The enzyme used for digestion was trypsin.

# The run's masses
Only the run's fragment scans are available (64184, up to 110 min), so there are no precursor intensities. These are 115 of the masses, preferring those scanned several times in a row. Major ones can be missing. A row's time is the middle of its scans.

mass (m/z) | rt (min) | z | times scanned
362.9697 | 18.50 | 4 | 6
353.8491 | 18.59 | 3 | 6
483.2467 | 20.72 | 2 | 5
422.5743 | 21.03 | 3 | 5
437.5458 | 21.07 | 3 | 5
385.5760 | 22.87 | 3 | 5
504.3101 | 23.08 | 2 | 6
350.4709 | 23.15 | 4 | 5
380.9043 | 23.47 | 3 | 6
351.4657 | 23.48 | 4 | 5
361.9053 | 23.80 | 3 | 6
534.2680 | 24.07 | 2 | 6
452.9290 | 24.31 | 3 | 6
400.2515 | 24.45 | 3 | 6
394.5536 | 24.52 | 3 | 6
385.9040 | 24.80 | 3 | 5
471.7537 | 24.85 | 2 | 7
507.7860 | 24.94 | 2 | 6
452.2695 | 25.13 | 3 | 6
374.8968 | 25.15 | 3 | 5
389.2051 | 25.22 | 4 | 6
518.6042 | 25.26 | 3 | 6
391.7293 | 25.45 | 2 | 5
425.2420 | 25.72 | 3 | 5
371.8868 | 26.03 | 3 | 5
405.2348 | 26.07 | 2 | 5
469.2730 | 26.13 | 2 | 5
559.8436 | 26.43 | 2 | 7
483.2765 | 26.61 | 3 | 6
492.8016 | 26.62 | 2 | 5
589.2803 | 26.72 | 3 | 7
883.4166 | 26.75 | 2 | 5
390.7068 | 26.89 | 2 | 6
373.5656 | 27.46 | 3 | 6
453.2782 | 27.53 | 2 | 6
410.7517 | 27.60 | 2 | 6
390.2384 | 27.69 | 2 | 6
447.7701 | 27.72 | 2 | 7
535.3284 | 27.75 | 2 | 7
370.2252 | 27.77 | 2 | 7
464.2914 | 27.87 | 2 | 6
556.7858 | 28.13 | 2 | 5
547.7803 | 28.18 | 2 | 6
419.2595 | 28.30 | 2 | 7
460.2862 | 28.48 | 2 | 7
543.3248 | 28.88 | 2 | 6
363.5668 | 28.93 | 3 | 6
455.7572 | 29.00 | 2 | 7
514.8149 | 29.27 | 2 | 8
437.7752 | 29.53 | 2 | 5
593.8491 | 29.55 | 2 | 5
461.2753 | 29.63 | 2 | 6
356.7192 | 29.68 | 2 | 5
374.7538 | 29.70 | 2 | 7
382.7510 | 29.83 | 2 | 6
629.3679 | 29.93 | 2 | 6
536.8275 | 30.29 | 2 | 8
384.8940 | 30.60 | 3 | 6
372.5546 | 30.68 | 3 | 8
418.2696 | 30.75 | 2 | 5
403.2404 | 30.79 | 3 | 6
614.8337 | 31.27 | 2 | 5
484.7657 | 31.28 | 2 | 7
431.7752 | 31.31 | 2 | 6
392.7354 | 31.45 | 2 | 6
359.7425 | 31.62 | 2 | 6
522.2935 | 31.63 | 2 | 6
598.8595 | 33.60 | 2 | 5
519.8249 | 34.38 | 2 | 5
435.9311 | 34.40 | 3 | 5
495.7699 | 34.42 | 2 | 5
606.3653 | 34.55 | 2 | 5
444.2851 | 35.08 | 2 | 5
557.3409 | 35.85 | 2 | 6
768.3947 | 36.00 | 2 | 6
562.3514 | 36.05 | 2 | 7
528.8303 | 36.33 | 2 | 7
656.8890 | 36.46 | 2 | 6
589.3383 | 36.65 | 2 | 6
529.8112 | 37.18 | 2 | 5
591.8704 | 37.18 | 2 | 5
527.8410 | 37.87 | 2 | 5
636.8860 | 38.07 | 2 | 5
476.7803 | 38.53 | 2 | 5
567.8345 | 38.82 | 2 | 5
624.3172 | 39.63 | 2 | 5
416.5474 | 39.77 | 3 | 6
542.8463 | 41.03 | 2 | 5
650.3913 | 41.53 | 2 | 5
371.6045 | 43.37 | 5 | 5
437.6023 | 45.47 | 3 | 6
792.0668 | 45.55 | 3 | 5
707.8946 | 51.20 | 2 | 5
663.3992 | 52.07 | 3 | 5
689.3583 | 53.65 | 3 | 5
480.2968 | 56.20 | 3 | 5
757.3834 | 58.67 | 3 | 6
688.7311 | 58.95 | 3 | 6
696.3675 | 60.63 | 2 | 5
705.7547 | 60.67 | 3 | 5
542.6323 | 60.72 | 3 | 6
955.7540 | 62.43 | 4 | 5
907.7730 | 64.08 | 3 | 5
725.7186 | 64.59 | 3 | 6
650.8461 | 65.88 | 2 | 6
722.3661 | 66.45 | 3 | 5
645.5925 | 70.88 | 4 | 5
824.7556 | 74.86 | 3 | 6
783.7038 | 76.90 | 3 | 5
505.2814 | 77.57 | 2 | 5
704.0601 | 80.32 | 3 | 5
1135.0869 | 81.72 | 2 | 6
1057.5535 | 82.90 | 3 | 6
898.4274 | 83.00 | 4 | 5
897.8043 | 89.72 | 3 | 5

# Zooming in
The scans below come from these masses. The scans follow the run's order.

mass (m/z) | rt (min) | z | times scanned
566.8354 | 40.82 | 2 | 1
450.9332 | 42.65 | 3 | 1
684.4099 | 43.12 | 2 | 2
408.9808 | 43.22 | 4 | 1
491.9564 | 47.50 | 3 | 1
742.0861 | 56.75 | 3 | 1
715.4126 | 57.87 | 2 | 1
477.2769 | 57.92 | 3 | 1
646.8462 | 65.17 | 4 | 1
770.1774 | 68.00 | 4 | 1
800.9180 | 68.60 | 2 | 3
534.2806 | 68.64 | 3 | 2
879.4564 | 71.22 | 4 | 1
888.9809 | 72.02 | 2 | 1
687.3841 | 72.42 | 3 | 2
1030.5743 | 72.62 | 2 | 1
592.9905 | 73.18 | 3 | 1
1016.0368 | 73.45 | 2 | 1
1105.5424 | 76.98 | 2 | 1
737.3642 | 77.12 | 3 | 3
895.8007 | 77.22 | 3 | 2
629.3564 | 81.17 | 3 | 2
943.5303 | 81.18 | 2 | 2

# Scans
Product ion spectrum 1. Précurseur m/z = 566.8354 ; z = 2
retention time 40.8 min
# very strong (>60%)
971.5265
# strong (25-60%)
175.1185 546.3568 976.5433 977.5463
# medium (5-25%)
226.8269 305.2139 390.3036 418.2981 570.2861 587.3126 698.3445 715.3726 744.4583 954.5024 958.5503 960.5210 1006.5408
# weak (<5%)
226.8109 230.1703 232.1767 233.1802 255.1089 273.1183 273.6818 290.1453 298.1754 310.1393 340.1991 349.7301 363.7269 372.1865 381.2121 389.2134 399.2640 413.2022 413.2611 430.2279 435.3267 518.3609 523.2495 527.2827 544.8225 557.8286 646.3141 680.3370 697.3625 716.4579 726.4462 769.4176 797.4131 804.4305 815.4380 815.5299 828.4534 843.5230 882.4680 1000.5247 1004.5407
Ion assignments:
175.1185,y1
273.1183,y2-17
290.1453,y2
298.1754,PTV internal
305.2139,cleaved tag
372.1865,y3-17
389.2134,y3
390.3036,a1
413.2022,PTVD internal
418.2981,b1
518.3609,a2
546.3568,b2
557.8286,precursor-18(2+)
570.2861,y5-17
587.3126,y5
697.3625,y6-18
698.3445,y6-17
715.3726,y6
716.4579,a4
726.4462,b4-18
744.4583,b4
815.5299,a5
843.5230,b5
958.5503,b6
Putative peptide: [TMTpro]-IQPTVDR (98%)

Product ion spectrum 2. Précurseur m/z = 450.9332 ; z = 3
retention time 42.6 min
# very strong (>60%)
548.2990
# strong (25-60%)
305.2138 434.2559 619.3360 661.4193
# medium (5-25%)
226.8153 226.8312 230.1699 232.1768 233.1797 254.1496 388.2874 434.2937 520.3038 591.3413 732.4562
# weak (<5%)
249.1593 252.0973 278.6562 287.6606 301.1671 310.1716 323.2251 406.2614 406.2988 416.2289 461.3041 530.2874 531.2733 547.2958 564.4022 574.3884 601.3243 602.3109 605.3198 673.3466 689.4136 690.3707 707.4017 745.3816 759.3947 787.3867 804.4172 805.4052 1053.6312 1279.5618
Ion assignments:
305.2138,cleaved tag
406.2614,a1
434.2559,b1
434.2937,y1-17
520.3038,a2
530.2874,b2-18
531.2733,b2-17
548.2990,b2
564.4022,y2
591.3413,a3
601.3243,b3-18
602.3109,b3-17
619.3360,b3
661.4193,y3
673.3466,b4-17
690.3707,b4
732.4562,y4
759.3947,a5
787.3867,b5
Putative peptide: [TMTpro]-ENAAN[Ammonia-loss]IK[TMTpro] (75%)

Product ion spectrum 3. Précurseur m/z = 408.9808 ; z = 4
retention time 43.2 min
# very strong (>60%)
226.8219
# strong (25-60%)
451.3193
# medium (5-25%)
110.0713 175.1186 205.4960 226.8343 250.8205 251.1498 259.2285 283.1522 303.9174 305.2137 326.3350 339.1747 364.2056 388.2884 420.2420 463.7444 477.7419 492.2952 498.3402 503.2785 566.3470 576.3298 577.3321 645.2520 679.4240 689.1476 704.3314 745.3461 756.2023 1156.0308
Ion assignments:
110.0713,imm H
305.2137,cleaved tag
420.2420,b1
451.3193,y1
477.7419,b5(2+)
503.2785,b2-64
566.3470,y2
679.4240,y3
704.3314,b3
Putative peptide: [TMTpro]-DM[Oxidation]HIHLDK[TMTpro] (99%)

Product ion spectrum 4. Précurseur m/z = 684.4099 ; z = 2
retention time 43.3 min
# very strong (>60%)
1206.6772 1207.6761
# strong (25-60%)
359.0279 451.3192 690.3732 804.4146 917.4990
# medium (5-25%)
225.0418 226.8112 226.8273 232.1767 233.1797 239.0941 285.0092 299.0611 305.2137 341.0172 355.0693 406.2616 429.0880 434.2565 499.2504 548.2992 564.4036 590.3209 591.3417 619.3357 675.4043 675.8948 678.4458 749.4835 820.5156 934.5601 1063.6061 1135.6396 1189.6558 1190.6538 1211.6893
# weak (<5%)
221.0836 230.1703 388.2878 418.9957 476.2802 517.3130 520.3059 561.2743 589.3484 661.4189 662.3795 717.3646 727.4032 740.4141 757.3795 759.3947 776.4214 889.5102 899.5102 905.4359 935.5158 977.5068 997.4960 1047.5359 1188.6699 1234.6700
Ion assignments:
305.2137,cleaved tag
406.2616,a1
434.2565,b1
451.3192,y1
520.3059,a2
548.2992,b2
564.4036,y2
591.3417,a3
619.3357,b3
661.4189,y3-17
662.3795,a4
675.4043,precursor-18(2+)
675.8948,precursor-17(2+)
678.4458,y3
690.3732,b4
749.4835,y4
776.4214,a5
804.4146,b5
820.5156,y5
889.5102,a6
917.4990,b6
934.5601,y6
Putative peptide: [TMTpro]-ENAANIK[TMTpro] (99%)

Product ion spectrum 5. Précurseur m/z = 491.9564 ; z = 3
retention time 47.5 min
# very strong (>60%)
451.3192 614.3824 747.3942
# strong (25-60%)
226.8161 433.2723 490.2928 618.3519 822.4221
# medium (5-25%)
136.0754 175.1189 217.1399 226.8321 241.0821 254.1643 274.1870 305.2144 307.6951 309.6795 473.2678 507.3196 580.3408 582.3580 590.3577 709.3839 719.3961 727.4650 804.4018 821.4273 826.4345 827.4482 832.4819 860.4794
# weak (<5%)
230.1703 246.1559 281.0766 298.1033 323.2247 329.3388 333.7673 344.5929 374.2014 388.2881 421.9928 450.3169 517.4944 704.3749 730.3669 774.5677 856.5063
Ion assignments:
136.0754,imm Y
305.2144,cleaved tag
307.6951,y2(2+)
433.2723,b1
451.3192,y1
473.2678,b2-17
490.2928,b2
590.3577,a3
614.3824,y2
618.3519,b3
719.3961,a4
727.4650,y3
730.3669,b4-17
747.3942,b4
832.4819,a5
856.5063,y4
860.4794,b5
Putative peptide: [TMTpro]-QGQELYK[TMTpro] (99%)

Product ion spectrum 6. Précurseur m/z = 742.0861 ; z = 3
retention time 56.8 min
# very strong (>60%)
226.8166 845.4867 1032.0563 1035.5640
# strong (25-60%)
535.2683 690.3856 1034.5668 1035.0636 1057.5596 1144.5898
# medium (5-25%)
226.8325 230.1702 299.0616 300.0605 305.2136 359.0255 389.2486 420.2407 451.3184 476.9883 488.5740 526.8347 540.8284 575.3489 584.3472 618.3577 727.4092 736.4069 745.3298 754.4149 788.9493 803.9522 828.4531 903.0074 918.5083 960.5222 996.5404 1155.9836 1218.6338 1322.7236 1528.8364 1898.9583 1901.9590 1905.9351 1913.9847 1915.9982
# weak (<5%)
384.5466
Ion assignments:
305.2136,cleaved tag
389.2486,y3
420.2407,b1
535.2683,b2
540.8284,b4(2+)
575.3489,b5-18(2+)
584.3472,b5(2+)
618.3577,y5
690.3856,b7(2+)
736.4069,precursor-17(3+)
754.4149,b8(2+)
788.9493,y11(2+)
803.9522,b9(2+)
828.4531,y7-17
845.4867,y7
903.0074,y13(2+)
918.5083,b11(2+)
960.5222,y8
1057.5596,y9
1144.5898,y10
Putative peptide: [TMTpro]-DDLK[TMTpro]SPDQVTQTLR (99%)

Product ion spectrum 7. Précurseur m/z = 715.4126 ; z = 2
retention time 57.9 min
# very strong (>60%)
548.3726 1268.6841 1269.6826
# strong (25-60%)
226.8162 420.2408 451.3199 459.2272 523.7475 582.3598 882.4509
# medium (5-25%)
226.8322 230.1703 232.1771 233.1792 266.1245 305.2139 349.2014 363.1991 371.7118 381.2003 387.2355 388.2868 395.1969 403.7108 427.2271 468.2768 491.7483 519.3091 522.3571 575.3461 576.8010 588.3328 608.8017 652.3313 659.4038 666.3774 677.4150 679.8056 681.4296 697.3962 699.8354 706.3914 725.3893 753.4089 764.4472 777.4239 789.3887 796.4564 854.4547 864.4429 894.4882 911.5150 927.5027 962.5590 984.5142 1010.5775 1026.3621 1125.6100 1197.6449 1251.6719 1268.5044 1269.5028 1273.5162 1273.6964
Ion assignments:
305.2139,cleaved tag
420.2408,b1
451.3199,y1
519.3091,b2
548.3726,y2
659.4038,y3-18
666.3774,b3
677.4150,y3
753.4089,b4
764.4472,y4
854.4547,a5
864.4429,b5-18
882.4509,b5
894.4882,y5-17
911.5150,y5
1010.5775,y6
Putative peptide: [TMTpro]-DVFSEPK[TMTpro] (99%)
Looks chimeric with: [TMTpro]-EM[Oxidation]AHQELGMDVMK[TMTpro]/3 at m/z 715.03, with y2 582.3598, b3 652.3313, y3 681.4296, b4 789.3887, y4 796.4564, y6 984.5142

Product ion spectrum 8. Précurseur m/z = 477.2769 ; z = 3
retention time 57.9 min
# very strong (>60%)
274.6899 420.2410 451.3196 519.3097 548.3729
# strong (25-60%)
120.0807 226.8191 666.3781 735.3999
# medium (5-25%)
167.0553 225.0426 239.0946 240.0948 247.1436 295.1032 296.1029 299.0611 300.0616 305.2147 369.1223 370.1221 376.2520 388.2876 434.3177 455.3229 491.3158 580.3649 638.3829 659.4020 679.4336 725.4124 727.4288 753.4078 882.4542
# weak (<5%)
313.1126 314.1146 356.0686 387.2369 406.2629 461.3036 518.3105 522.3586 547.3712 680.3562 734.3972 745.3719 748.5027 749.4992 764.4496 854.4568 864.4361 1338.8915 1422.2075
Same neutral mass as scan 7, at another charge and at about the same time. Recurring here: that scan's b1, b2, b3, b4, b5, y1, y2 and y4.
Ion assignments:
120.0807,imm F
247.1436,VF internal
274.6899,y2(2+)
305.2147,cleaved tag
420.2410,b1
451.3196,y1
491.3158,a2
519.3097,b2
548.3729,y2
638.3829,a3
659.4020,y3-18
666.3781,b3
725.4124,a4
735.3999,b4-18
753.4078,b4
764.4496,y4
854.4568,a5
864.4361,b5-18
882.4542,b5
Putative peptide: [TMTpro]-DVFSEPK[TMTpro] (98%)

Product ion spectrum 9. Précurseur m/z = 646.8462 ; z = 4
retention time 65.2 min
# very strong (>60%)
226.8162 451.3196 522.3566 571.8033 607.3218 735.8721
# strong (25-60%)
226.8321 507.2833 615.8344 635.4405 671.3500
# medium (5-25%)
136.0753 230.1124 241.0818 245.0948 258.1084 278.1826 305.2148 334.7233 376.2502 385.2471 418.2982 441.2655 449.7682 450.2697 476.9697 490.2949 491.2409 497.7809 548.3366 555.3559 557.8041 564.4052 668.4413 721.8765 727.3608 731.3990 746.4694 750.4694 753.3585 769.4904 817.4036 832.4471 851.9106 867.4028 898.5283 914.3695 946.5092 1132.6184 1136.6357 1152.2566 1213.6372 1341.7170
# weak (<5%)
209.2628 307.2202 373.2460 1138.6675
Ion assignments:
136.0753,imm Y
230.1124,TQ internal
258.1084,QE internal
278.1826,b2(2+)
305.2148,cleaved tag
334.7233,b3(2+)
385.2471,b4(2+)
418.2982,b1
449.7682,b5(2+)
450.2697,b5(2+) isotope
451.3196,y1
507.2833,b6(2+)
522.3566,y2
555.3559,b2
571.8033,b7(2+)
607.3218,b8(2+)
635.4405,y3
668.4413,b3
671.3500,b9(2+)
727.3608,b10-17(2+)
735.8721,b10(2+)
746.4694,y4-17
769.4904,b4
817.4036,b11(2+)
851.9106,b12-18(2+)
898.5283,b5
1213.6372,b8
Putative peptide: [TMTpro]-LHITEDEAQEYSTQLAK[TMTpro] (99%)

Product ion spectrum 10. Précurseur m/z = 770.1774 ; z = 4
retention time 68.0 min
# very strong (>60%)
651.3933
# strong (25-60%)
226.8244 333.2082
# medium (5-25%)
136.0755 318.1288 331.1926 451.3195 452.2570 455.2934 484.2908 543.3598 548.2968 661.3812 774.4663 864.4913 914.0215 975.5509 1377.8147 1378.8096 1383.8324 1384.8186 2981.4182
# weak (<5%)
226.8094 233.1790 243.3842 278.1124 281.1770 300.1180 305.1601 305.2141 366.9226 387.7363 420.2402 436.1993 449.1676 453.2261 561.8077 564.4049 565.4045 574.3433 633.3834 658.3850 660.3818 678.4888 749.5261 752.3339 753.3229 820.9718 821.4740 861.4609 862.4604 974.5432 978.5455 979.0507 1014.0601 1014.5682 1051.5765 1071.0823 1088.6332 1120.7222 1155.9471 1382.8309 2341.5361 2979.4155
Ion assignments:
136.0755,imm Y
305.2141,cleaved tag
543.3598,y5
548.2968,b3
633.3834,a4
658.3850,y6
661.3812,b4
774.4663,b5
820.9718,y12(2+)
821.4740,y12(2+) isotope
864.4913,y13(2+)
914.0215,y14(2+)
978.5455,y15(2+)
979.0507,y15(2+) isotope
1014.0601,y16(2+)
1014.5682,y16(2+) isotope
1051.5765,b7
1071.0823,y17(2+)
Putative peptide: [TMTpro]-GGEIIYNAEVSGLNEHK[TMTpro]N[Deamidated]GVVIR (98%)

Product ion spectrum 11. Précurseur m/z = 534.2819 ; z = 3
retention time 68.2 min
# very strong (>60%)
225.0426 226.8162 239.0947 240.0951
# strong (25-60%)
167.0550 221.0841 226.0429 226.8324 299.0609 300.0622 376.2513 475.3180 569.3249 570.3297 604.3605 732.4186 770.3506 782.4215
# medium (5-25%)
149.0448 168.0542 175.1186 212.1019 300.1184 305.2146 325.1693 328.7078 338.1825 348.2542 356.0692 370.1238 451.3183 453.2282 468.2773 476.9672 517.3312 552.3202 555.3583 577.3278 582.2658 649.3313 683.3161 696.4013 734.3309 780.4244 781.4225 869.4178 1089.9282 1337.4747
Ion assignments:
175.1186,y1
305.2146,cleaved tag
348.2542,a1
376.2513,b1
453.2282,y3
475.3180,b2
582.2658,y4
604.3605,b3
683.3161,y5
732.4186,b4
770.3506,y6
869.4178,y7
Putative peptide: [TMTpro]-AVEQVSTEMFR (99%)

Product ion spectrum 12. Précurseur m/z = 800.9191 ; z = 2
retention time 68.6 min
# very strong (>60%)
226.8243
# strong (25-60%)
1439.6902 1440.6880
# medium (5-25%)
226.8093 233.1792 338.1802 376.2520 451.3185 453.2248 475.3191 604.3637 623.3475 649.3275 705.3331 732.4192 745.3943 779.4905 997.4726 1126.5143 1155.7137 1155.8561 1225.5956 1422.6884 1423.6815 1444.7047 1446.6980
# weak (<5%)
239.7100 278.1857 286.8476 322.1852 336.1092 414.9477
The same neutral mass as scan 11, at another charge and at about the same time. Shared peaks include that scan's b1, b2, b3, b4 and y3.
Ion assignments:
322.1852,y2
376.2520,b1
453.2248,y3
475.3191,b2
604.3637,b3
732.4192,b4
997.4726,y8
1126.5143,y9
1225.5956,y10
Putative peptide: [TMTpro]-AVEQVSTEMFR (98%)

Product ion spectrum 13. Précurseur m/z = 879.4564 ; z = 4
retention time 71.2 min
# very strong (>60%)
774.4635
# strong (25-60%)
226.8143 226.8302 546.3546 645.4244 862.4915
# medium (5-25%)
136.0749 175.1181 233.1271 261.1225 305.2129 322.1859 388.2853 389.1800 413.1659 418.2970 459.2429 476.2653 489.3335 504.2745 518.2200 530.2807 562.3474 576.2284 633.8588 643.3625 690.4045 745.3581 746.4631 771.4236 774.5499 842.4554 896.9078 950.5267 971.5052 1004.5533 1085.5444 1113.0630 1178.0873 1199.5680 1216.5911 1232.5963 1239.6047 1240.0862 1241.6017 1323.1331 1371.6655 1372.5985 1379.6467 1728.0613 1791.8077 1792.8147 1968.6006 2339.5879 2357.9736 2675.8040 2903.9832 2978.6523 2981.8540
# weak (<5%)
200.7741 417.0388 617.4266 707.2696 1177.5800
Ion assignments:
136.0749,imm Y
175.1181,y1
233.1271,PY-28 internal
261.1225,PY internal
305.2129,cleaved tag
322.1859,y2
389.1800,PYQ internal
413.1659,PGEE internal
418.2970,b1
459.2429,y3
489.3335,b2
518.2200,EPYQ internal
530.2807,y4
546.3546,b3
562.3474,EK[TMTpro] internal
576.2284,PGEEY internal
617.4266,a4
643.3625,y5
645.4244,b4
690.4045,QEK[TMTpro] internal
707.2696,PGEEYM internal
771.4236,y6
774.4635,b5
842.4554,y7
862.4915,b10(2+)
950.5267,PYQEK[TMTpro] internal
971.5052,y8
1085.5444,y9
1199.5680,y10-17
1216.5911,y10
1232.5963,y18-17(2+)
1379.6467,y11
1791.8077,y15
Putative peptide: [TMTpro]-IAGVEPYQEK[TMTpro]PGEEYMNEAQLAHFR (99%)

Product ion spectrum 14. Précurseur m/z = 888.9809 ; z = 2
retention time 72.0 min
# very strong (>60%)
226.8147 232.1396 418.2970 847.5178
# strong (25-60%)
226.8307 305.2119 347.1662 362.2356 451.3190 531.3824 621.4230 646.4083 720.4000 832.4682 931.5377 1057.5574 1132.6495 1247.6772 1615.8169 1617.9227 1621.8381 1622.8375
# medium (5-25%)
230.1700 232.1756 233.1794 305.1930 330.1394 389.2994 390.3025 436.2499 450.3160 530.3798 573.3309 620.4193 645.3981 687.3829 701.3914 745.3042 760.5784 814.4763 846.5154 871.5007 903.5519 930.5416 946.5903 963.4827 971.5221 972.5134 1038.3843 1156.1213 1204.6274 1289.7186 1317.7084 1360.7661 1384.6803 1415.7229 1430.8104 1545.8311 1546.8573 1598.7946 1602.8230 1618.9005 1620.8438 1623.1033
Ion assignments:
232.1396,y2
305.2119,cleaved tag
330.1394,y3-17
347.1662,y3
362.2356,b1
573.3309,b4
701.3914,b5
720.4000,y6
814.4763,b6
871.5007,b7
963.4827,y9
1057.5574,b9
1204.6274,b10
1289.7186,a11
1317.7084,b11
1415.7229,y14
1430.8104,b12
1545.8311,b13
1602.8230,b14
Putative peptide: [TMTpro]-GPGGQIGADFIIN[Deamidated]GR (99%)

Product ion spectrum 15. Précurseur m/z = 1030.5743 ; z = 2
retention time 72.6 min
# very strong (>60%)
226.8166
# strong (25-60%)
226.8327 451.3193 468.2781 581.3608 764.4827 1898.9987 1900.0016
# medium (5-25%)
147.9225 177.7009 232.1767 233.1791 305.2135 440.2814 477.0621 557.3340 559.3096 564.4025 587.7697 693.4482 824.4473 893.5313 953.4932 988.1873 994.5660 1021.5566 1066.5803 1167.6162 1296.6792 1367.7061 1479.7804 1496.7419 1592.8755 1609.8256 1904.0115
Ion assignments:
305.2135,cleaved tag
440.2814,a1
451.3193,y1
468.2781,b1
564.4025,y2
581.3608,b2
693.4482,y3
764.4827,y4
824.4473,b5
893.5313,y5
953.4932,b6
994.5660,y6
1021.5566,precursor-18(2+)
1066.5803,b7
1167.6162,b8
1296.6792,b9
1367.7061,b10
1479.7804,y11
1496.7419,b11
1592.8755,y12
1609.8256,b12
Putative peptide: [TMTpro]-YLGGEELTEAEIK[TMTpro] (99%)

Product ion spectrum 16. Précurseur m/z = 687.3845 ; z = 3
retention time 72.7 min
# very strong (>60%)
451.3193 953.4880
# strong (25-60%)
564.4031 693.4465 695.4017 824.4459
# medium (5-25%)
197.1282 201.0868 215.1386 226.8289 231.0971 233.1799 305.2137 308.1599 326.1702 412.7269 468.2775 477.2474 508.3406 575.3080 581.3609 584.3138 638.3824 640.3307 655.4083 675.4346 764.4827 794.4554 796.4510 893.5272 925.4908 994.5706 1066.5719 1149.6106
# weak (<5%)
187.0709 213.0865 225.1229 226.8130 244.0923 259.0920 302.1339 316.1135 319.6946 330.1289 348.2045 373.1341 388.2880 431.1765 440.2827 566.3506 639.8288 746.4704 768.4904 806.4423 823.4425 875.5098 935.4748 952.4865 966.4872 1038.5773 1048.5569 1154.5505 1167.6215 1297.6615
Same neutral mass as scan 15, at another charge and at about the same time. The peaks in common include that scan's b7, b8, y1, y2, y3, y4, y5 and y6.
Ion assignments:
187.0709,GE internal
197.1282,LT-18 internal
201.0868,EA internal
213.0865,TE-18 internal
215.1386,LT internal
231.0971,TE internal
244.0923,GGE internal
259.0920,EE internal
302.1339,TEA internal
305.2137,cleaved tag
316.1135,GEE internal
330.1289,EAE internal
373.1341,GGEE internal
431.1765,TEAE internal
440.2827,a1
451.3193,y1
468.2775,b1
564.4031,y2
581.3609,b2
638.3824,b3
675.4346,y3-18
693.4465,y3
695.4017,b4
746.4704,y4-18
764.4827,y4
796.4510,a5
806.4423,b5-18
824.4459,b5
875.5098,y5-18
893.5272,y5
925.4908,a6
935.4748,b6-18
953.4880,b6
994.5706,y6
1038.5773,a7
1048.5569,b7-18
1066.5719,b7
1149.6106,b8-18
1167.6215,b8
Putative peptide: [TMTpro]-YLGGEELTEAEIK[TMTpro] (99%)

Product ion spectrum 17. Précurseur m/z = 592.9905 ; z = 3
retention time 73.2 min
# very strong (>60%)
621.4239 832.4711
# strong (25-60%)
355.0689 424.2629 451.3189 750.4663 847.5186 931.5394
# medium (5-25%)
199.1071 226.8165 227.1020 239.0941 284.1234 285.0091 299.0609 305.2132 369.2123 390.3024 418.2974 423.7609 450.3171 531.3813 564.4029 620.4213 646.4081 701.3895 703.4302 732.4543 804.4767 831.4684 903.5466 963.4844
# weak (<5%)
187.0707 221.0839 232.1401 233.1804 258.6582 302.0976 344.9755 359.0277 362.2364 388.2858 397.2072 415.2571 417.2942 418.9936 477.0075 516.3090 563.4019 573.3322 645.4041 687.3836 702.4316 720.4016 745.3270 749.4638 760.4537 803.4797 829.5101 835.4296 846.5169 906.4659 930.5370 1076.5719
Same neutral mass as scan 14, at another charge. Recurring here: scan 14's b1, b4, b5, y2, y6 and y9.
Ion assignments:
232.1401,y2
305.2132,cleaved tag
362.2364,b1
516.3090,b3
573.3322,b4
701.3895,b5
720.4016,y6
835.4296,y7
906.4659,y8
963.4844,y9
1076.5719,y10
Putative peptide: [TMTpro]-GPGGQIGADFIIN[Deamidated]GR (85%)

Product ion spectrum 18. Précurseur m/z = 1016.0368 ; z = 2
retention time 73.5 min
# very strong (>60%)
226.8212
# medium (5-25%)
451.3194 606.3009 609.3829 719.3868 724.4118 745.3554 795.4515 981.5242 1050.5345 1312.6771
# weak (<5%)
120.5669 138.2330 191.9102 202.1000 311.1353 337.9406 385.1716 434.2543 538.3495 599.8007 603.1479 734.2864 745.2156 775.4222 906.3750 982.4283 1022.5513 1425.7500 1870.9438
Ion assignments:
434.2543,b1
451.3194,y1
538.3495,y2
599.8007,y8-17(2+)
606.3009,b3
609.3829,y3
719.3868,b4
724.4118,y4
795.4515,y5
981.5242,y6
1050.5345,b7
1312.6771,y9
1425.7500,y10
Putative peptide: [TMTpro]-EGDLPAYWADASK[TMTpro] (99%)

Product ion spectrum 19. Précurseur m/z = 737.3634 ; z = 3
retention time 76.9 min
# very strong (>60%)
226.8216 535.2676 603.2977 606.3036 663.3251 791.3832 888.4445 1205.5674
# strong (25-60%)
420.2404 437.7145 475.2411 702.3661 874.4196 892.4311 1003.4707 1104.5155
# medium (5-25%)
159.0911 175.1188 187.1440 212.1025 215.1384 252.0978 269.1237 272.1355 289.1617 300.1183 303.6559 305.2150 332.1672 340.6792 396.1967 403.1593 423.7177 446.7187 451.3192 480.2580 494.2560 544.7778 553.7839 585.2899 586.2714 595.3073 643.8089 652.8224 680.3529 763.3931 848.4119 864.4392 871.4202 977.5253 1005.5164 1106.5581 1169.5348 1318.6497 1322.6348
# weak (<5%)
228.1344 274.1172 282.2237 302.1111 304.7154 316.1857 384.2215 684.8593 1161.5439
Ion assignments:
159.0911,imm W
175.1188,y1
187.1440,TL-28 internal
215.1384,TL internal
228.1344,VQ internal
272.1355,y2-17
274.1172,DW-28 internal
289.1617,y2
302.1111,DW internal
305.2150,cleaved tag
316.1857,TLT internal
403.1593,TDW internal
420.2404,b1
475.2411,y3
535.2676,b2
585.2899,y4-18
586.2714,y4-17
603.2977,y4
606.3036,b3
663.3251,b4
702.3661,y5
763.3931,a5
791.3832,b5
864.4392,a6
871.4202,y6-17
874.4196,b6-18
888.4445,y6
892.4311,b6
977.5253,a7
1003.4707,y7
1005.5164,b7
1104.5155,y8
1106.5581,b8
1205.5674,y9
1318.6497,y10
1322.6348,b10
Putative peptide: [TMTpro]-DDAGQTLTTDWVQWNR (99%)

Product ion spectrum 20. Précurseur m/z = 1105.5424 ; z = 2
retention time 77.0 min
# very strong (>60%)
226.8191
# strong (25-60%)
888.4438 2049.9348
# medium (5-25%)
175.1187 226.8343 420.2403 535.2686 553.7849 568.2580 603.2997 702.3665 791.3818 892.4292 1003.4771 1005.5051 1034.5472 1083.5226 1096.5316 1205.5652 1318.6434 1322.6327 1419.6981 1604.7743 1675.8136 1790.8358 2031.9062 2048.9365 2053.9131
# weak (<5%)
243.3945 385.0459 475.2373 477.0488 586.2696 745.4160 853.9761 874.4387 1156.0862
Same neutral mass as scan 19, in a different charge state and at about the same time. Shared peaks include that scan's y1, y3, y4, y5, y6, y7, y9 and y10.
Ion assignments:
175.1187,y1
420.2403,b1
475.2373,y3
535.2686,b2
586.2696,y4-17
603.2997,y4
702.3665,y5
791.3818,b5
888.4438,y6
892.4292,b6
1003.4771,y7
1005.5051,b7
1096.5316,precursor-18(2+)
1205.5652,y9
1318.6434,y10
1322.6327,b10
1419.6981,y11
1604.7743,y13
1675.8136,y14
1790.8358,y15
Putative peptide: [TMTpro]-DDAGQTLTTDWVQWNR (99%)

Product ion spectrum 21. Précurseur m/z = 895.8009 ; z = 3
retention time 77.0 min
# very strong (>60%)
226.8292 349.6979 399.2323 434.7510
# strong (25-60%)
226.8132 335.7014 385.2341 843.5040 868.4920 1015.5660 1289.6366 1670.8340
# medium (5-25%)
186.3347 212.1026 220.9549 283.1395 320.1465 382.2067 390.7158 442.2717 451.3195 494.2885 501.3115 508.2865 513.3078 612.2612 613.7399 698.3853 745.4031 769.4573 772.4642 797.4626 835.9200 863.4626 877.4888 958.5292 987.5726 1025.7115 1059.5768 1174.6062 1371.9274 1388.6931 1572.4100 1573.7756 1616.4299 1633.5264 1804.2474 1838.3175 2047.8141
Ion assignments:
212.1026,PGG internal
283.1395,PGGA internal
349.6979,b4(2+)
382.2067,PGGAV internal
390.7158,b5-17(2+)
399.2323,b5(2+)
434.7510,b6(2+)
442.2717,b1
501.3115,y5
508.2865,b7(2+)
513.3078,b2
698.3853,b4
769.4573,a5
772.4642,y8
797.4626,b5
835.9200,y18(2+)
843.5040,y9
868.4920,b6
958.5292,y10
987.5726,a7
1015.5660,b7
1059.5768,y11
1174.6062,y12
1289.6366,y13
1388.6931,y14
1573.7756,y17
1670.8340,y18
Putative peptide: [TMTpro]-HAGQVAFPGGAVDDTDASAIAAALR (99%)

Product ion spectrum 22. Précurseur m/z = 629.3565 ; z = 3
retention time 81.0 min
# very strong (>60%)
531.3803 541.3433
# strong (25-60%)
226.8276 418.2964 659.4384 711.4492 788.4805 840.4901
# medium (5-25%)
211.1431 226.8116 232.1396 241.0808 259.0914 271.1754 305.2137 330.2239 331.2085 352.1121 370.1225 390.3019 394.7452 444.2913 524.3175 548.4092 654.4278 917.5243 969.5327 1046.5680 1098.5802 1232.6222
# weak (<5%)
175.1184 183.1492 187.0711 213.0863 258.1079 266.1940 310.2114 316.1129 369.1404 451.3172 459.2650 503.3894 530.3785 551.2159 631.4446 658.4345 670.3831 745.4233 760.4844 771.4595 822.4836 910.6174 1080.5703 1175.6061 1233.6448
Ion assignments:
175.1184,y1
183.1492,LP-28 internal
187.0711,EG internal
211.1431,LP internal
232.1396,y2
241.0808,EE-18 internal
258.1079,QE internal
259.0914,EE internal
271.1754,y5(2+)
305.2137,cleaved tag
310.2114,PLV internal
316.1129,EEG internal
331.2085,y3
390.3019,a1
418.2964,b1
444.2913,y4
503.3894,a2
524.3175,y5-17
531.3803,b2
541.3433,y5
631.4446,a3
654.4278,y6
659.4384,b3
711.4492,y7
760.4844,a4
771.4595,b4-17
788.4805,b4
822.4836,y8-18
840.4901,y8
917.5243,b5
969.5327,y9
1046.5680,b6
1080.5703,y10-18
1098.5802,y10
1175.6061,b7
1232.6222,b8
Putative peptide: [TMTpro]-LLQEEEEGLPLVGR (99%)

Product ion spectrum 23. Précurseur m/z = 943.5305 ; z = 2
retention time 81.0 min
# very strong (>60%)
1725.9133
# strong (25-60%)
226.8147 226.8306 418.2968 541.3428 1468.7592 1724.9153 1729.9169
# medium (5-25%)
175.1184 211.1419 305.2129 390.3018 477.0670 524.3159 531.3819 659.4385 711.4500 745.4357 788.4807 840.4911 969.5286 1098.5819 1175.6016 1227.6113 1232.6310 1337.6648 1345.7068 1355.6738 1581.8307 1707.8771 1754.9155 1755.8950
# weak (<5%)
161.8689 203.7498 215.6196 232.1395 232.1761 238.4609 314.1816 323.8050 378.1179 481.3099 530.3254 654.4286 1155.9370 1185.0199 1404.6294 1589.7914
The same neutral mass as scan 22, at another charge and at about the same time. The peaks in common include that scan's y1, y2, y5, y6, y7, y8, y9 and y10.
Ion assignments:
175.1184,y1
211.1419,LP internal
232.1395,y2
305.2129,cleaved tag
314.1816,y3-17
390.3018,a1
418.2968,b1
524.3159,y5-17
531.3819,b2
541.3428,y5
654.4286,y6
659.4385,b3
711.4500,y7
788.4807,b4
840.4911,y8
969.5286,y9
1098.5819,y10
1175.6016,b7
1227.6113,y11
1232.6310,b8
1337.6648,y12-18
1345.7068,b9
1355.6738,y12
1468.7592,y13
Putative peptide: [TMTpro]-LLQEEEEGLPLVGR (99%)

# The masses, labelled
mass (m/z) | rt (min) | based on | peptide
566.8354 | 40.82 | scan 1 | [TMTpro]-IQPTVDR
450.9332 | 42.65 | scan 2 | [TMTpro]-ENAAN[Ammonia-loss]IK[TMTpro] (uncertain)
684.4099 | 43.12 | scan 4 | [TMTpro]-ENAANIK[TMTpro]
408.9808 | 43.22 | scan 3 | [TMTpro]-DM[Oxidation]HIHLDK[TMTpro]
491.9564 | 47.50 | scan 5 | [TMTpro]-QGQELYK[TMTpro]
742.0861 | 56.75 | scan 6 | [TMTpro]-DDLK[TMTpro]SPDQVTQTLR
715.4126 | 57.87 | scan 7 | [TMTpro]-DVFSEPK[TMTpro]
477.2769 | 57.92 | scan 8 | [TMTpro]-DVFSEPK[TMTpro]
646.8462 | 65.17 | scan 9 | [TMTpro]-LHITEDEAQEYSTQLAK[TMTpro]
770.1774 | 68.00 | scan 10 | [TMTpro]-GGEIIYNAEVSGLNEHK[TMTpro]N[Deamidated]GVVIR
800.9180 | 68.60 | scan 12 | [TMTpro]-AVEQVSTEMFR
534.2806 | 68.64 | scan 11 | [TMTpro]-AVEQVSTEMFR
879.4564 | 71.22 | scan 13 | [TMTpro]-IAGVEPYQEK[TMTpro]PGEEYMNEAQLAHFR
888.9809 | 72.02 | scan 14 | [TMTpro]-GPGGQIGADFIIN[Deamidated]GR
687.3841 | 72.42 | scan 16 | [TMTpro]-YLGGEELTEAEIK[TMTpro]
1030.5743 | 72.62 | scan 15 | [TMTpro]-YLGGEELTEAEIK[TMTpro]
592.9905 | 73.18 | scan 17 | [TMTpro]-GPGGQIGADFIIN[Deamidated]GR
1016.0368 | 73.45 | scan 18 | [TMTpro]-EGDLPAYWADASK[TMTpro]
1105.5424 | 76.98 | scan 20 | [TMTpro]-DDAGQTLTTDWVQWNR
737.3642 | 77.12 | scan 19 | [TMTpro]-DDAGQTLTTDWVQWNR
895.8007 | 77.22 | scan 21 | [TMTpro]-HAGQVAFPGGAVDDTDASAIAAALR
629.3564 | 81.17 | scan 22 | [TMTpro]-LLQEEEEGLPLVGR
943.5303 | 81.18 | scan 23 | [TMTpro]-LLQEEEEGLPLVGR